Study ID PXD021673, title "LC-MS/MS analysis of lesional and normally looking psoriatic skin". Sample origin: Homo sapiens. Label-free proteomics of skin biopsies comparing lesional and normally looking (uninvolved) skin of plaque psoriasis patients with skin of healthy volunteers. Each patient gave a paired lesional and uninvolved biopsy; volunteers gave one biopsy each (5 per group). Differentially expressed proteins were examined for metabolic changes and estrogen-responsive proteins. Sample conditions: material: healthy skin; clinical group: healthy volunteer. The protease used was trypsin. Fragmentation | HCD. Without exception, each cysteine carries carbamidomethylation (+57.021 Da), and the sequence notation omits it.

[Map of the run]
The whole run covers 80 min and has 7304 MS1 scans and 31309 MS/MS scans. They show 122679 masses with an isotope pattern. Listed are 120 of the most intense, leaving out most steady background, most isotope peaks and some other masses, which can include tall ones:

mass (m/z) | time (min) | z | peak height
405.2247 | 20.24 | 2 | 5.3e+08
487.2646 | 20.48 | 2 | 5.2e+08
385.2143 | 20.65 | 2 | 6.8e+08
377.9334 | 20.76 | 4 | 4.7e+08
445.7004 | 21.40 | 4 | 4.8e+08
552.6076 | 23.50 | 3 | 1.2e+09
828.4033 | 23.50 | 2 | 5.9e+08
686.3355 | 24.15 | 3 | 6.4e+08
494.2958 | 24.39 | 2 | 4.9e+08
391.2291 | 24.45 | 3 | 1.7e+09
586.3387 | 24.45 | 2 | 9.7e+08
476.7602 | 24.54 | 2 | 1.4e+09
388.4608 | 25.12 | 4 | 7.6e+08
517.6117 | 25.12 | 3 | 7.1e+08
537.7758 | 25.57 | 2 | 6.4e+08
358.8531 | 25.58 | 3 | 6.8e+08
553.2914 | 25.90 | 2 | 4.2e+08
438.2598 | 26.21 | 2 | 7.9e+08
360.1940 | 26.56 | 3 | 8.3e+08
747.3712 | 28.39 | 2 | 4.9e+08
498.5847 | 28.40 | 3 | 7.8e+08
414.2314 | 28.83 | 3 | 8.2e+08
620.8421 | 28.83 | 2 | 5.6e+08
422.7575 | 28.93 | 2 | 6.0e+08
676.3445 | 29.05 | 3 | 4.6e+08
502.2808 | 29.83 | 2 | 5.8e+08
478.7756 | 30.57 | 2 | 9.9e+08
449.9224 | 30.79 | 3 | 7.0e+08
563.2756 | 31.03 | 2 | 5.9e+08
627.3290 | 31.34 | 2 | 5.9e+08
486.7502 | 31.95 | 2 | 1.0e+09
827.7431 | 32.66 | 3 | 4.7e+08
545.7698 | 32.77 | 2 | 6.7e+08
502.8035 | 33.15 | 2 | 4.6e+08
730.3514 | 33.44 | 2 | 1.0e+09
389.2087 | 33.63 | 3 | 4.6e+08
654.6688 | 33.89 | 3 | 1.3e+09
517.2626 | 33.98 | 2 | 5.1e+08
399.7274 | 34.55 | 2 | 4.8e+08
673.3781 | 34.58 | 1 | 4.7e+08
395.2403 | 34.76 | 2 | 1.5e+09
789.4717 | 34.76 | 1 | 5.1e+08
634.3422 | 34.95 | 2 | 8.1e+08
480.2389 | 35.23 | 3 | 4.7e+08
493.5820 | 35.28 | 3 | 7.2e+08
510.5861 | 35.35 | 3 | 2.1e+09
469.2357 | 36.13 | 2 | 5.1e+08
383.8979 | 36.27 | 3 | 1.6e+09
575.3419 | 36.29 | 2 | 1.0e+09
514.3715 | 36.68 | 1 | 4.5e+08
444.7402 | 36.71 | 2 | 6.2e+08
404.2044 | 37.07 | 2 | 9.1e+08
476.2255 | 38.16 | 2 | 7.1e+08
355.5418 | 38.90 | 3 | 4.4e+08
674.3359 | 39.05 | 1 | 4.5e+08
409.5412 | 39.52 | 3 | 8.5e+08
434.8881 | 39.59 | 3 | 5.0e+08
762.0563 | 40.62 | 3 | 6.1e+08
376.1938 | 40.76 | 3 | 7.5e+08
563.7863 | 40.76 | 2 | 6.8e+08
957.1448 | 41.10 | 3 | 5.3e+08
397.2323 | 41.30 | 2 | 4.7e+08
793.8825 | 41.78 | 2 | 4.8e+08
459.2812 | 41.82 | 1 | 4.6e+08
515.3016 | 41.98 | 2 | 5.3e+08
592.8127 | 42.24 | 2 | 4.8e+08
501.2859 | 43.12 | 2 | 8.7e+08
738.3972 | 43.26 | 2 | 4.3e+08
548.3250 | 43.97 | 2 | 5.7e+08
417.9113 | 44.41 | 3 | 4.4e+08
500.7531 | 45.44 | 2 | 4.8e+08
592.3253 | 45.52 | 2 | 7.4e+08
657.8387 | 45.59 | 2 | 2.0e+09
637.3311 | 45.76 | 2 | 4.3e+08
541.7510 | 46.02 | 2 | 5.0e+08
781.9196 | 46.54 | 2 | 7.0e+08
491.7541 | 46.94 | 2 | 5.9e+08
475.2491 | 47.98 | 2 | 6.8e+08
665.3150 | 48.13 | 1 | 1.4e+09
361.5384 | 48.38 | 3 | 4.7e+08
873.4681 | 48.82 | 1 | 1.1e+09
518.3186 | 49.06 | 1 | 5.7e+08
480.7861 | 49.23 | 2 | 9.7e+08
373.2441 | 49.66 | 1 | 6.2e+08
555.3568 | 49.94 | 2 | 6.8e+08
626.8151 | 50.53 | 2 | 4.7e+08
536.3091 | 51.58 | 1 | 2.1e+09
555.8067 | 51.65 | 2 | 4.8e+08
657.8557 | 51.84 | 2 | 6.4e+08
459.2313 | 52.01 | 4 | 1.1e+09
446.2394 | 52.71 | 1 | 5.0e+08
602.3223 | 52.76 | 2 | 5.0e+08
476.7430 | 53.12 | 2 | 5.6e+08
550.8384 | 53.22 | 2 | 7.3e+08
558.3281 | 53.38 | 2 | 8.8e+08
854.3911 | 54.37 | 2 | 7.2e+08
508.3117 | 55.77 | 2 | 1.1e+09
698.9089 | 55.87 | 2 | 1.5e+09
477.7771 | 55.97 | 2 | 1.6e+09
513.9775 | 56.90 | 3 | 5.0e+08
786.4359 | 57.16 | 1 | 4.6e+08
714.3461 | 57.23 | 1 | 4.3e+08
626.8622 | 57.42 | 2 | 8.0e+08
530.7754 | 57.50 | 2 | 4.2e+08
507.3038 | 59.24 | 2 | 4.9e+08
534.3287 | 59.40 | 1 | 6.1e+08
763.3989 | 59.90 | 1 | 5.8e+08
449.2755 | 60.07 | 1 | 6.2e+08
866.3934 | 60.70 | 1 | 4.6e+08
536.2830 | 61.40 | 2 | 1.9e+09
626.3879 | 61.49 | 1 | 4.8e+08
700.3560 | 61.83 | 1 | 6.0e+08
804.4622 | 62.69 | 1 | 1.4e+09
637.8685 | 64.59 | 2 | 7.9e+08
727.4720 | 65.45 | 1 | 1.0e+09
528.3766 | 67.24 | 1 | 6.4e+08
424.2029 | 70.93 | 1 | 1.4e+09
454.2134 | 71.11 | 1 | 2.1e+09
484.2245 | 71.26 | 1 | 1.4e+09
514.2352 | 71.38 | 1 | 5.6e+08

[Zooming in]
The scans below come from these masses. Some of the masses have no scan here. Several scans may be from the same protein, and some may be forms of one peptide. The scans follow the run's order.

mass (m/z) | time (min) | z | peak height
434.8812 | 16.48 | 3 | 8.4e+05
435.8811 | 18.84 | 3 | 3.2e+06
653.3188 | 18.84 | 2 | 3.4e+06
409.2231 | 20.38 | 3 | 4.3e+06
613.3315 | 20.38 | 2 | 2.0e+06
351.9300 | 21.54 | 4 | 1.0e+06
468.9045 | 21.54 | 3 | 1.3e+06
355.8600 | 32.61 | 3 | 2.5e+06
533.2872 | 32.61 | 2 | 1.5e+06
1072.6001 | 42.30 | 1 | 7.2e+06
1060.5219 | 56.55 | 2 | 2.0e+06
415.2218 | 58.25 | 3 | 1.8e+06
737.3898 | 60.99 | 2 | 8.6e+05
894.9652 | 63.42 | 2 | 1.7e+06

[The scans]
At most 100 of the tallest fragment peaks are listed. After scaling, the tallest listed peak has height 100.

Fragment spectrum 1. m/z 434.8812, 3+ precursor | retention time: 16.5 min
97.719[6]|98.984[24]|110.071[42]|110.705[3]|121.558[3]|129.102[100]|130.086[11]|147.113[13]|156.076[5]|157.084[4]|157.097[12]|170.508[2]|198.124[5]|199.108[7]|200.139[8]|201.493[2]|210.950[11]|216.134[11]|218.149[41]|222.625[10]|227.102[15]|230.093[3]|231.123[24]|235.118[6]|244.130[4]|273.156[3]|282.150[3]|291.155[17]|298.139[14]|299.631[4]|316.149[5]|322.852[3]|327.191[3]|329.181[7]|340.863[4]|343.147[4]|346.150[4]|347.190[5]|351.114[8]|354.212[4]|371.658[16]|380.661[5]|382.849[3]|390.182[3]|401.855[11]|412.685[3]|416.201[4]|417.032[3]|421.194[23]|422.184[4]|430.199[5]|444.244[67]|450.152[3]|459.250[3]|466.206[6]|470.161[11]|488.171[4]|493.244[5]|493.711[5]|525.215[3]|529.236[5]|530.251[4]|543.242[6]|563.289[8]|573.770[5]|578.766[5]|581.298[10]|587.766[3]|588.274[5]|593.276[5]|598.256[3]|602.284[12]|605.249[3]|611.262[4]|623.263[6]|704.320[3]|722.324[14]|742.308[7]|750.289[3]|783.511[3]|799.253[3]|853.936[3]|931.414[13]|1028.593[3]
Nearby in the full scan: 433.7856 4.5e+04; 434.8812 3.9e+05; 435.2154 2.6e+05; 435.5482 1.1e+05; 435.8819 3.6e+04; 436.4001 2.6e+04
Peptide matches:
1) DKKM(+15.99)DQPPQ(+0.98)AK | 0.55
2) DKKMDQP(+15.99)PQ(+0.98)AK | 0.35
Localization is not certain.
Annotation, taking the likeliest candidate: 129.102 is y1-H2O | 130.086 is y1-NH3 | 147.113 is y1 | 200.139 is y2-H2O | 216.134 is a2 | 218.149 is y2 | 222.625 is y4^2 | 227.102 is b2-NH3 | 244.130 is b2 | 298.139 is int(PQ(+0.98)A) | 329.181 is y3-H2O | 347.190 is y3 | 354.212 is b3-H2O | 421.194 is b7-H2O^2 | 430.199 is b7^2 | 444.244 is y4 | 466.206 is y8^2 | 530.251 is y9^2 | 543.242 is b9^2 | 578.766 is b10^2 | 931.414 is y8

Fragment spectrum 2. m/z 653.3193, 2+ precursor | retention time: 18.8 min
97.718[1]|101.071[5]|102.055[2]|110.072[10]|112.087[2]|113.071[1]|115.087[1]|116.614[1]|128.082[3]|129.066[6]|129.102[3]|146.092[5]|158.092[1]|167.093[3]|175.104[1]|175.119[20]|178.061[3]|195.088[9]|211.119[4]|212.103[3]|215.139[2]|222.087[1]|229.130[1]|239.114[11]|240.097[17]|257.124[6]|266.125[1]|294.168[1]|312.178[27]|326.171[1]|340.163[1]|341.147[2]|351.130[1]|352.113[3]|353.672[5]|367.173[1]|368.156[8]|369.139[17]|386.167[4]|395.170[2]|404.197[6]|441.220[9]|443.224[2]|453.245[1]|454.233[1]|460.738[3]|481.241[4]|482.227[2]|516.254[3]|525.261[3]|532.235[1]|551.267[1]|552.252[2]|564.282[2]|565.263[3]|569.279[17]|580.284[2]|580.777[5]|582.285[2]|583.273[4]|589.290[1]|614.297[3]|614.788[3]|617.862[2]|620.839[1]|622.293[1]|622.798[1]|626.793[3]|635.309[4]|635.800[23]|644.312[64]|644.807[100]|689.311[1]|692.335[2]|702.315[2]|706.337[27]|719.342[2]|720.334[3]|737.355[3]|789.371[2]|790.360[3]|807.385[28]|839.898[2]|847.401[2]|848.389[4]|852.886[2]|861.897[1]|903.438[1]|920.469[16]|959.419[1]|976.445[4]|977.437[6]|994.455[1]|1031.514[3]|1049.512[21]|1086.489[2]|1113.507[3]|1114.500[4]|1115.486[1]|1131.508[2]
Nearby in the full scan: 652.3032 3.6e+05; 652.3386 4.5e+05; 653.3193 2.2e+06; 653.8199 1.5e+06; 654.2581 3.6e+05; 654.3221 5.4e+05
Peptide matches:
1) QQELTHQEHR | 0.99
Annotation: 101.071 is a1 | 102.055 is immonium E | 110.072 is immonium H | 112.087 is immonium R-NH3 | 158.092 is y1-NH3 | 175.119 is y1 | 215.139 is int(LT) | 229.130 is a2 | 239.114 is b2-H2O | 240.097 is b2-NH3 | 257.124 is b2 | 266.125 is int(HQ) | 294.168 is y2-H2O | 312.178 is y2 | 353.672 is y5^2 | 367.173 is int(THQ) | 368.156 is b3-H2O | 369.139 is b3-NH3 | 386.167 is b3 | 395.170 is int(HQE) | 404.197 is y6^2 | 441.220 is y3 | 460.738 is y7^2 | 481.241 is b4-H2O | 482.227 is b4-NH3 | 516.254 is y8-H2O^2 | 525.261 is y8^2 | 551.267 is y4-H2O | 552.252 is y4-NH3 | 569.279 is y4 | 580.284 is y9-H2O^2 | 580.777 is y9-NH3^2 | 582.285 is b5-H2O | 583.273 is b5-NH3 | 589.290 is y9^2 | 644.312 is precursor-H2O^2 | 644.807 is precursor-NH3^2 | 689.311 is y5-NH3 | 706.337 is y5 | 719.342 is b6-H2O | 720.334 is b6-NH3 | 737.355 is b6 | 789.371 is y6-H2O | 790.360 is y6-NH3 | 807.385 is y6 | 847.401 is b7-H2O | 848.389 is b7-NH3 | 903.438 is y7-NH3 | 920.469 is y7 | 976.445 is b8-H2O | 977.437 is b8-NH3 | 994.455 is b8 | 1049.512 is y8 | 1113.507 is b9-H2O | 1114.500 is b9-NH3 | 1131.508 is b9

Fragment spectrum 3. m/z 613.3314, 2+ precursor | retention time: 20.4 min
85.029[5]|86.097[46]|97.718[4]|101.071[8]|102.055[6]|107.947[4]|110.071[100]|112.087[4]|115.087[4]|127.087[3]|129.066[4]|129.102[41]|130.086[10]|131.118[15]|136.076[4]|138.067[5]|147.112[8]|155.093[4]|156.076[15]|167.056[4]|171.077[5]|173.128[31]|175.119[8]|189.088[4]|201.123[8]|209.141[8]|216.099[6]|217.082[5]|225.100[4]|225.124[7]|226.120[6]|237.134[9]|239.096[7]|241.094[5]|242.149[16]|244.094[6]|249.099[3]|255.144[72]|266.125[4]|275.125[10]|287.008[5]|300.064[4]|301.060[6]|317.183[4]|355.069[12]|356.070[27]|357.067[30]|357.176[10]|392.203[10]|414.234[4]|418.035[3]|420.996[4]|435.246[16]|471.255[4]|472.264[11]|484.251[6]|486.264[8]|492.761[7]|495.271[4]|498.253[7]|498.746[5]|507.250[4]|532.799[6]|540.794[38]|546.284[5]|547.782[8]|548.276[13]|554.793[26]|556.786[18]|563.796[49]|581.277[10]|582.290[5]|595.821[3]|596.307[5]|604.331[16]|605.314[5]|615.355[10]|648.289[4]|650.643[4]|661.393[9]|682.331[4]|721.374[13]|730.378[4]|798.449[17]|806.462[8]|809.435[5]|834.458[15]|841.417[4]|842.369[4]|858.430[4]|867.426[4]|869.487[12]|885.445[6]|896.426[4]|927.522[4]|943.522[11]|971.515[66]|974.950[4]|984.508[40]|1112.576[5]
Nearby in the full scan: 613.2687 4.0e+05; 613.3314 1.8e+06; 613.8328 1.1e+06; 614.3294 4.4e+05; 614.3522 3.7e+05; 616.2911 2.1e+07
Peptide matches:
1) IQDAHRLHHV | 0.99
Annotation: 86.097 is immonium L/I | 101.071 is immonium Q | 110.071 is immonium H | 112.087 is immonium R-NH3 | 216.099 is int(QD-CO) | 225.124 is b2-NH3 | 237.134 is y2-H2O | 242.149 is b2 | 244.094 is int(QD) | 255.144 is y2 | 275.125 is int(HH) | 357.176 is b3 | 392.203 is y3 | 435.246 is y7^2 | 484.251 is y8-NH3^2 | 486.264 is b8^2 | 492.761 is y8^2 | 546.284 is b9-NH3^2 | 547.782 is y9-H2O^2 | 548.276 is y9-NH3^2 | 554.793 is b9^2 | 556.786 is y9^2 | 604.331 is precursor-H2O^2 | 661.393 is y5 | 721.374 is b6 | 798.449 is y6 | 806.462 is a7 | 834.458 is b7 | 869.487 is y7 | 943.522 is a8 | 971.515 is b8 | 984.508 is y8 | 1112.576 is y9

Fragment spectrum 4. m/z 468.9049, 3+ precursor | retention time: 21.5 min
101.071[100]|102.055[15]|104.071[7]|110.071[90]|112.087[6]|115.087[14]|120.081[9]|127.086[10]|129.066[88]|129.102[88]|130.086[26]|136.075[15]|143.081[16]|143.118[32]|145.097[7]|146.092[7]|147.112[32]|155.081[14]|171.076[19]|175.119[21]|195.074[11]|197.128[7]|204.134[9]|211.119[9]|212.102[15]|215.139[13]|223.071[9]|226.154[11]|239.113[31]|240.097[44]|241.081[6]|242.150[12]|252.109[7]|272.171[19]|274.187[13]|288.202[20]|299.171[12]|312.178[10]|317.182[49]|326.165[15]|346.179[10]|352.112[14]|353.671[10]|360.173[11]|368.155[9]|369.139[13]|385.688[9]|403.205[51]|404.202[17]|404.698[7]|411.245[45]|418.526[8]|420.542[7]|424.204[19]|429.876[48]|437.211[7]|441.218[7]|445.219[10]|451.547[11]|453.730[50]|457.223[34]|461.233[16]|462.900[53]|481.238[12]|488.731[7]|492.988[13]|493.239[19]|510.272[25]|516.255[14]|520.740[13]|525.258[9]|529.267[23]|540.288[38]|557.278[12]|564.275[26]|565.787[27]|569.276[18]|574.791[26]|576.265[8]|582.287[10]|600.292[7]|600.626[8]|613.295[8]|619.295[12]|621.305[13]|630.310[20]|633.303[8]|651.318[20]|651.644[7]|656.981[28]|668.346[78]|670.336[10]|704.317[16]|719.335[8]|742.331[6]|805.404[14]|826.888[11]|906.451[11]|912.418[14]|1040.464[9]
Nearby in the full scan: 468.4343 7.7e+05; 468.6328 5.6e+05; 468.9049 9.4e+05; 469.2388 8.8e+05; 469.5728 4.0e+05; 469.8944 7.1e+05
Relative to scan 2, this peptide measures about 99.07 Da heavier. Moved by the same mass: scan 2's y1 to 274.187 (y2 here), y2 to 411.245 (y3 here), y3 to 540.288 (y4 here), y4 to 668.346 (y5 here), y5 to 805.404 (y6 here).
Peptide matches:
1) QQELTHQEHRV | 0.99
Annotation: 101.071 is a1 | 102.055 is immonium E | 110.071 is immonium H | 112.087 is immonium R-NH3 | 197.128 is int(LT-H2O) | 215.139 is int(LT) | 239.113 is b2-H2O | 240.097 is b2-NH3 | 274.187 is y2 | 326.165 is y5-NH3^2 | 360.173 is b6-H2O^2 | 368.155 is b3-H2O | 369.139 is b3-NH3 | 403.205 is y6^2 | 411.245 is y3 | 424.204 is b7-H2O^2 | 445.219 is y7-NH3^2 | 453.730 is y7^2 | 462.900 is precursor-H2O^3 | 481.238 is b4-H2O | 488.731 is b8-H2O^2 | 510.272 is y8^2 | 540.288 is y4 | 565.787 is y9-H2O^2 | 574.791 is y9^2 | 582.287 is b5-H2O | 600.292 is b5 | 630.310 is y10-NH3^2 | 651.318 is y5-NH3 | 668.346 is y5 | 805.404 is y6 | 906.451 is y7

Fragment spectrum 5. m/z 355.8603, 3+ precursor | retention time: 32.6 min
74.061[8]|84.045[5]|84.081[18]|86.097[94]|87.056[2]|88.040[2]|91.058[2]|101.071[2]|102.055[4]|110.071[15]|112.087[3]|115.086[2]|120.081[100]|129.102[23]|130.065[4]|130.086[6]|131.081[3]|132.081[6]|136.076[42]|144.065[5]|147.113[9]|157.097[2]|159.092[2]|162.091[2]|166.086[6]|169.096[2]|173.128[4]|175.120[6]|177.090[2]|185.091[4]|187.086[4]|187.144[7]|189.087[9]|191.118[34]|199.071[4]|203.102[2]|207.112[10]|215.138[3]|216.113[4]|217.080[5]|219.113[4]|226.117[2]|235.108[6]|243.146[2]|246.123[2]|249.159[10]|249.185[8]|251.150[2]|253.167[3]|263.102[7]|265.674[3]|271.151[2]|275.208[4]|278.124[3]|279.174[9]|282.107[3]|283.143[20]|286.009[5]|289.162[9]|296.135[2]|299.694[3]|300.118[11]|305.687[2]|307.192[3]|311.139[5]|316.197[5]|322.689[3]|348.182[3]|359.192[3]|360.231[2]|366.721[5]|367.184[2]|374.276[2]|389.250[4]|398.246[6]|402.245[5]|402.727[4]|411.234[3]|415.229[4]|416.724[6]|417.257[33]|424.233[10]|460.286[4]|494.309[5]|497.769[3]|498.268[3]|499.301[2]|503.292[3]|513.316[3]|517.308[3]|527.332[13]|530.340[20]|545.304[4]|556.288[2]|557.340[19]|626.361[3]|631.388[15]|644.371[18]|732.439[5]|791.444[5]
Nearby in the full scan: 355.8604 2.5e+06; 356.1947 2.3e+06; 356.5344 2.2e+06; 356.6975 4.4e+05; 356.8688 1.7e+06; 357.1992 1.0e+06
Peptide matches:
1) AFDTTLGGRK | 0.99
Annotation: 74.061 is y1^2 | 84.081 is immonium K-NH3 | 86.097 is immonium L/I | 88.040 is immonium D | 112.087 is immonium R-NH3 | 120.081 is immonium F | 129.102 is y1-H2O | 130.086 is y1-NH3 | 147.113 is y1 | 185.091 is int(TT-H2O) | 187.144 is int(TL-CO) | 189.087 is int(DT-CO) | 191.118 is a2 | 199.071 is int(DT-H2O) | 203.102 is int(TT) | 215.138 is int(TL) | 217.080 is int(DT) | 219.113 is b2 | 235.108 is int(FD-CO) | 263.102 is int(FD) | 265.674 is y5^2 | 271.151 is int(GGR) | 307.192 is y6-H2O^2 | 316.197 is y6^2 | 360.231 is y3 | 366.721 is y7^2 | 415.229 is y8-H2O^2 | 417.257 is y4 | 424.233 is y8^2 | 497.769 is y9^2 | 498.268 is y9^2 iso1 | 513.316 is y5-NH3 | 530.340 is y5 | 631.388 is y6 | 732.439 is y7

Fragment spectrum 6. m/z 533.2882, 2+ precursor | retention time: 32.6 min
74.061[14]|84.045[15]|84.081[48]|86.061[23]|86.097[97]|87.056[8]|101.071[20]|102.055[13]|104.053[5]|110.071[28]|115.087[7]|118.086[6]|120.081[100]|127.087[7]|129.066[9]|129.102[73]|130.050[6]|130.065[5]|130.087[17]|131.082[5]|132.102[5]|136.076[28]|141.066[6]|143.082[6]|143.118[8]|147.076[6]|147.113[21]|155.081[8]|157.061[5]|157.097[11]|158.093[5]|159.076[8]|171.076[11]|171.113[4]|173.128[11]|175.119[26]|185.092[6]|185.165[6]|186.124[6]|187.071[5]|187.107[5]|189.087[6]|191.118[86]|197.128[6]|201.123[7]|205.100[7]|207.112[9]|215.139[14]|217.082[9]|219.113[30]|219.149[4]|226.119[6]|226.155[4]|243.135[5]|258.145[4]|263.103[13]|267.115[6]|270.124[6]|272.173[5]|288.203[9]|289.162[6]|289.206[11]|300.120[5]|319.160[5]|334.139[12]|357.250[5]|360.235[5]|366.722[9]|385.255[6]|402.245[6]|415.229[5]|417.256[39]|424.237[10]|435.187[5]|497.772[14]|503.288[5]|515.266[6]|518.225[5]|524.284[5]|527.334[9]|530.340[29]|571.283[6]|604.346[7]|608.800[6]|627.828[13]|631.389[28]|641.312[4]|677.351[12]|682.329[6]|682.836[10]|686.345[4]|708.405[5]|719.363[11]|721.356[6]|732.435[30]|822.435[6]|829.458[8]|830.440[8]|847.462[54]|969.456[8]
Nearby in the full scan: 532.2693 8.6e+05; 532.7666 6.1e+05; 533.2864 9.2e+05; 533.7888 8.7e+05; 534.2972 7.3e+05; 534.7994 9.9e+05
Same neutral mass as scan 5, in a different charge state and at about the same time. Recurring here: that scan's y3, y4, y5, y6, y7, y7^2, y8^2 and y9^2.
Peptide matches:
1) AFDTTLGGRK | 0.99
Annotation: 74.061 is immonium T | 84.081 is immonium K-NH3 | 86.097 is immonium L/I | 120.081 is immonium F | 129.102 is y1-H2O | 130.087 is y1-NH3 | 143.118 is int(LG-CO) | 147.113 is y1 | 171.113 is int(LG) | 189.087 is int(DT-CO) | 191.118 is a2 | 197.128 is int(TL-H2O) | 215.139 is int(TL) | 217.082 is int(DT) | 219.113 is b2 | 263.103 is int(FD) | 334.139 is b3 | 360.235 is y3 | 366.722 is y7^2 | 415.229 is y8-H2O^2 | 417.256 is y4 | 424.237 is y8^2 | 435.187 is b4 | 497.772 is y9^2 | 518.225 is b5-H2O | 524.284 is precursor-H2O^2 | 530.340 is y5 | 631.389 is y6 | 732.435 is y7 | 829.458 is y8-H2O | 830.440 is y8-NH3 | 847.462 is y8

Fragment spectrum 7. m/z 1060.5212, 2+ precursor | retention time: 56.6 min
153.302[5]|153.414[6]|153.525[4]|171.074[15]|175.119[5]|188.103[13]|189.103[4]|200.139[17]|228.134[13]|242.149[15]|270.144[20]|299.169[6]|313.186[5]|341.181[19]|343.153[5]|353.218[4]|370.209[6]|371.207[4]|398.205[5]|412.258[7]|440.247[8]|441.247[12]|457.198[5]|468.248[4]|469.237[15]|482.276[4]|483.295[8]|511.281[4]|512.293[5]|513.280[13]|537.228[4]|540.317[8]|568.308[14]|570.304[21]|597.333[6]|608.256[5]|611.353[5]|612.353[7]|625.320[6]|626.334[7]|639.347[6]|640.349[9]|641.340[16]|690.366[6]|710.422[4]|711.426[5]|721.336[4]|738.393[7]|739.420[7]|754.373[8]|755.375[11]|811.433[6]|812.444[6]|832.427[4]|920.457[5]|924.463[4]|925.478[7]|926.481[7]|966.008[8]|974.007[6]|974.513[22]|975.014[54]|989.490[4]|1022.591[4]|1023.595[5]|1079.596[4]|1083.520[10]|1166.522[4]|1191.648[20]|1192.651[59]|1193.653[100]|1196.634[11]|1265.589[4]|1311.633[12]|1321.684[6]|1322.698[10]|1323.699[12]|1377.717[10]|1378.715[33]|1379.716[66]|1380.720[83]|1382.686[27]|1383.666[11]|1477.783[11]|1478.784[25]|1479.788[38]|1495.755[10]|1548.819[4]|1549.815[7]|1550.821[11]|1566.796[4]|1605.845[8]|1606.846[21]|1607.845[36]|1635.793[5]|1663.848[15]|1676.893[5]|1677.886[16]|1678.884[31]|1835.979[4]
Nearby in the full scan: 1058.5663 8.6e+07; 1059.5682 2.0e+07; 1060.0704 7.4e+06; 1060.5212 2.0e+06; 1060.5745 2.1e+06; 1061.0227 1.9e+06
Peptide matches:
1) NIDNPALADIYTEHAHQVV | 0.90
Annotation: 200.139 is a2 | 228.134 is b2 | 457.198 is b4 | 482.276 is y4 | 537.228 is b5-NH3 | 690.366 is y6 | 832.427 is y15^2 | 920.457 is y8 | 1083.520 is y9 | 1311.633 is y11 | 1382.686 is y12 | 1495.755 is y13 | 1566.796 is y14 | 1663.848 is y15

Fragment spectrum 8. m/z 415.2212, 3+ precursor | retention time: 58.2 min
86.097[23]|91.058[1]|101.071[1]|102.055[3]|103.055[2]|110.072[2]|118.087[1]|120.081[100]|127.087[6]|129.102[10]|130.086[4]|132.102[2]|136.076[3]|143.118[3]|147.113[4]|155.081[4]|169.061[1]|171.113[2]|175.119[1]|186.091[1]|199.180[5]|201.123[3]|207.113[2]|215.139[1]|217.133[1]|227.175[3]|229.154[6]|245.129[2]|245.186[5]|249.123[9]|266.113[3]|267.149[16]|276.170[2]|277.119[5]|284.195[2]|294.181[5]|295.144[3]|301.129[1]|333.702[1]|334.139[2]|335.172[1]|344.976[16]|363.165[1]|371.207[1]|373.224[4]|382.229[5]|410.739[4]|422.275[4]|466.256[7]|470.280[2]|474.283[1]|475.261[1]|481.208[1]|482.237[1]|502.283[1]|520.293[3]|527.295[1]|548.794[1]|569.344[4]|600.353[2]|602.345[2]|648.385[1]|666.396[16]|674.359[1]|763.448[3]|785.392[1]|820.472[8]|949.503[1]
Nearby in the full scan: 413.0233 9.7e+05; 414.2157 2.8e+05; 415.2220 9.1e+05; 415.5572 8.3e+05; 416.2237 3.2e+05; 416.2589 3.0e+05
Peptide matches:
1) FFEGPPFKFK | 0.99
Annotation: 102.055 is immonium E | 120.081 is immonium F | 127.087 is int(GP-CO) | 129.102 is y1-H2O | 130.086 is y1-NH3 | 147.113 is y1 | 155.081 is int(GP) | 217.133 is int(PF-CO) | 245.129 is int(PF) | 249.123 is int(FE-CO) | 267.149 is a2 | 276.170 is y2-H2O | 277.119 is int(FE) | 294.181 is y2 | 295.144 is b2 | 333.702 is y5^2 | 334.139 is int(FEG) | 373.224 is int(PFK) | 382.229 is y6^2 | 410.739 is y7^2 | 422.275 is y3 | 466.256 is y8-H2O^2 | 475.261 is y8^2 | 481.208 is b4 | 520.293 is int(PFKF) | 548.794 is y9^2 | 569.344 is y4 | 666.396 is y5 | 763.448 is y6 | 820.472 is y7

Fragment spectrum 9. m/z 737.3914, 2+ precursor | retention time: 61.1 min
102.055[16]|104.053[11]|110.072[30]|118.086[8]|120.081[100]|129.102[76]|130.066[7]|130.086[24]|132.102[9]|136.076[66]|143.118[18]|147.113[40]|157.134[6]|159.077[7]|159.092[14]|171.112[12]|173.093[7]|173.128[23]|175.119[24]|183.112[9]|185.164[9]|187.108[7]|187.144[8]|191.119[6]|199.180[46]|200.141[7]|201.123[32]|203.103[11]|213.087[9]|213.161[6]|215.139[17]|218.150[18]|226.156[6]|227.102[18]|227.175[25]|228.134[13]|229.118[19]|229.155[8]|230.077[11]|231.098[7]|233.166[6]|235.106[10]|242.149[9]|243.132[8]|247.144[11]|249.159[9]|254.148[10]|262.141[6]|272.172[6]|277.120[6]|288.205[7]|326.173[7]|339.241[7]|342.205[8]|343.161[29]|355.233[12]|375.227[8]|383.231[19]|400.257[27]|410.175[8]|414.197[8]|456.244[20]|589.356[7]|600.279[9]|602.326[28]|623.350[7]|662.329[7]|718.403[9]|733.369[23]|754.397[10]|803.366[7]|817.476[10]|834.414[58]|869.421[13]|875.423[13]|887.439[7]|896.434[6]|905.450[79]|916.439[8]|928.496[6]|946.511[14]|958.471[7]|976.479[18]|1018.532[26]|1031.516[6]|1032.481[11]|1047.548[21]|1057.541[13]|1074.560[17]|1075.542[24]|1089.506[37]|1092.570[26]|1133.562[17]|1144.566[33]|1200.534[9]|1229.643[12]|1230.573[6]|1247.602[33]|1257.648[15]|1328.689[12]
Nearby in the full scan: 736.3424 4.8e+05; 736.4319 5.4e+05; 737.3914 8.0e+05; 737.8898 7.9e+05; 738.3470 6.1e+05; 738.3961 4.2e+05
Peptide matches:
1) LLNDLATMGEQLR | 0.99
Annotation: 102.055 is immonium E | 104.053 is immonium M | 175.119 is y1 | 199.180 is a2 | 227.175 is b2 | 288.205 is y2 | 343.161 is int(LND) | 414.197 is int(NDLA) | 456.244 is b4 | 602.326 is y5 | 733.369 is y6 | 834.414 is y7 | 887.439 is y8-H2O | 905.450 is y8 | 1018.532 is y9 | 1133.562 is y10 | 1230.573 is y11-NH3 | 1247.602 is y11

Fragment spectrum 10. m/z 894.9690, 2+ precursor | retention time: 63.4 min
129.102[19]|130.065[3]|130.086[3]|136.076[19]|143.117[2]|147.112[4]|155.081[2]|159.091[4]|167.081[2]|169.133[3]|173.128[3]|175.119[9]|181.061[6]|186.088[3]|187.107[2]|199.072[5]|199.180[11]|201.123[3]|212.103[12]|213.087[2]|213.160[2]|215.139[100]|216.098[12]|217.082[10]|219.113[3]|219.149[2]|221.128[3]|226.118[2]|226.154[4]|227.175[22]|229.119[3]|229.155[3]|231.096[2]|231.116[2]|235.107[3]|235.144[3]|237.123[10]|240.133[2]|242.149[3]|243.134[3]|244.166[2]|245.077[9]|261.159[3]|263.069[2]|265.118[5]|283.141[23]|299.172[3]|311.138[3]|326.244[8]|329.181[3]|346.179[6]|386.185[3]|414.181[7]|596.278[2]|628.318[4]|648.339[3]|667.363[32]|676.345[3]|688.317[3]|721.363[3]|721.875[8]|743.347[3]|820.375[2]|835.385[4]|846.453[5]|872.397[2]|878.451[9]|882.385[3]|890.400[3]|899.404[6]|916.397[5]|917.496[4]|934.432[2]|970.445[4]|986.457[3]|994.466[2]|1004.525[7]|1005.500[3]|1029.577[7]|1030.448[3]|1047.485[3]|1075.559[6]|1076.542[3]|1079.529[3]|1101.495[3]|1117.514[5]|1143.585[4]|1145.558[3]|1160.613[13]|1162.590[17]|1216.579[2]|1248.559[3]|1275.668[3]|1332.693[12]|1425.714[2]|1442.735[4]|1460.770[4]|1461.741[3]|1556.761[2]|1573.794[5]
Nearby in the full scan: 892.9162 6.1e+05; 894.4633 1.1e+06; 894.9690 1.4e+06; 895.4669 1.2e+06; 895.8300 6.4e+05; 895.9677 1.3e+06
Peptide matches:
1) SQLQGLSASAGLLEQMR | 0.99
Annotation: 175.119 is y1 | 199.072 is b2-NH3 | 216.098 is b2 | 329.181 is b3 | 676.345 is y5 | 721.875 is y14-H2O^2 | 846.453 is y7 | 917.496 is y8 | 1004.525 is y9 | 1075.559 is y10 | 1145.558 is y11-NH3 | 1162.590 is y11 | 1275.668 is y12 | 1332.693 is y13 | 1442.735 is y14-H2O | 1460.770 is y14

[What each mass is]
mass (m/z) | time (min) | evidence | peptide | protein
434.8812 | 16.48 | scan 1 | DKKM(+15.99)DQPPQ(+0.98)AK (site uncertain) | HSPA4
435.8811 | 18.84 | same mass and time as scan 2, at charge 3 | QQELTHQEHR | VCL
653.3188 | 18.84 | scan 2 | QQELTHQEHR | VCL
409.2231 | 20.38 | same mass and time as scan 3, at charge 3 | IQDAHRLHHV | WDR1
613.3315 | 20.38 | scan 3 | IQDAHRLHHV | WDR1
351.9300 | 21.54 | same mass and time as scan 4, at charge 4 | QQELTHQEHRV | VCL
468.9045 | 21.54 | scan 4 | QQELTHQEHRV | VCL
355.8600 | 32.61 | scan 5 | AFDTTLGGRK | HSPA4
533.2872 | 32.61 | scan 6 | AFDTTLGGRK | HSPA4
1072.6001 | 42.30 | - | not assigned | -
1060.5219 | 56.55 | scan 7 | NIDNPALADIYTEHAHQVV | WDR1
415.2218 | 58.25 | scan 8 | FFEGPPFKFK | WDR1
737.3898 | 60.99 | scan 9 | LLNDLATMGEQLR | LAMA3
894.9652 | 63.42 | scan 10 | SQLQGLSASAGLLEQMR | LAMA3

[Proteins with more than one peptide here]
- Scans 1, 5 and 6: 2 peptides of Heat shock 70 kDa protein 4 (HSPA4, P34932). These scans cover residues 226-235 and 558-568 of its 840 residues.
- Scans 2 and 4: 2 peptides of Vinculin (VCL, P18206). These scans cover residues 179-189 of its 1134 residues.
- Scans 3, 7 and 8: 3 peptides of WD repeat-containing protein 1 (WDR1, O75083). These scans cover residues 44-62, 173-182 and 570-579 of its 606 residues.
- Scans 9 and 10: 2 peptides of Laminin subunit alpha-3 (LAMA3, Q16787). These scans cover residues 1829-1841 and 1845-1861 of its 3333 residues.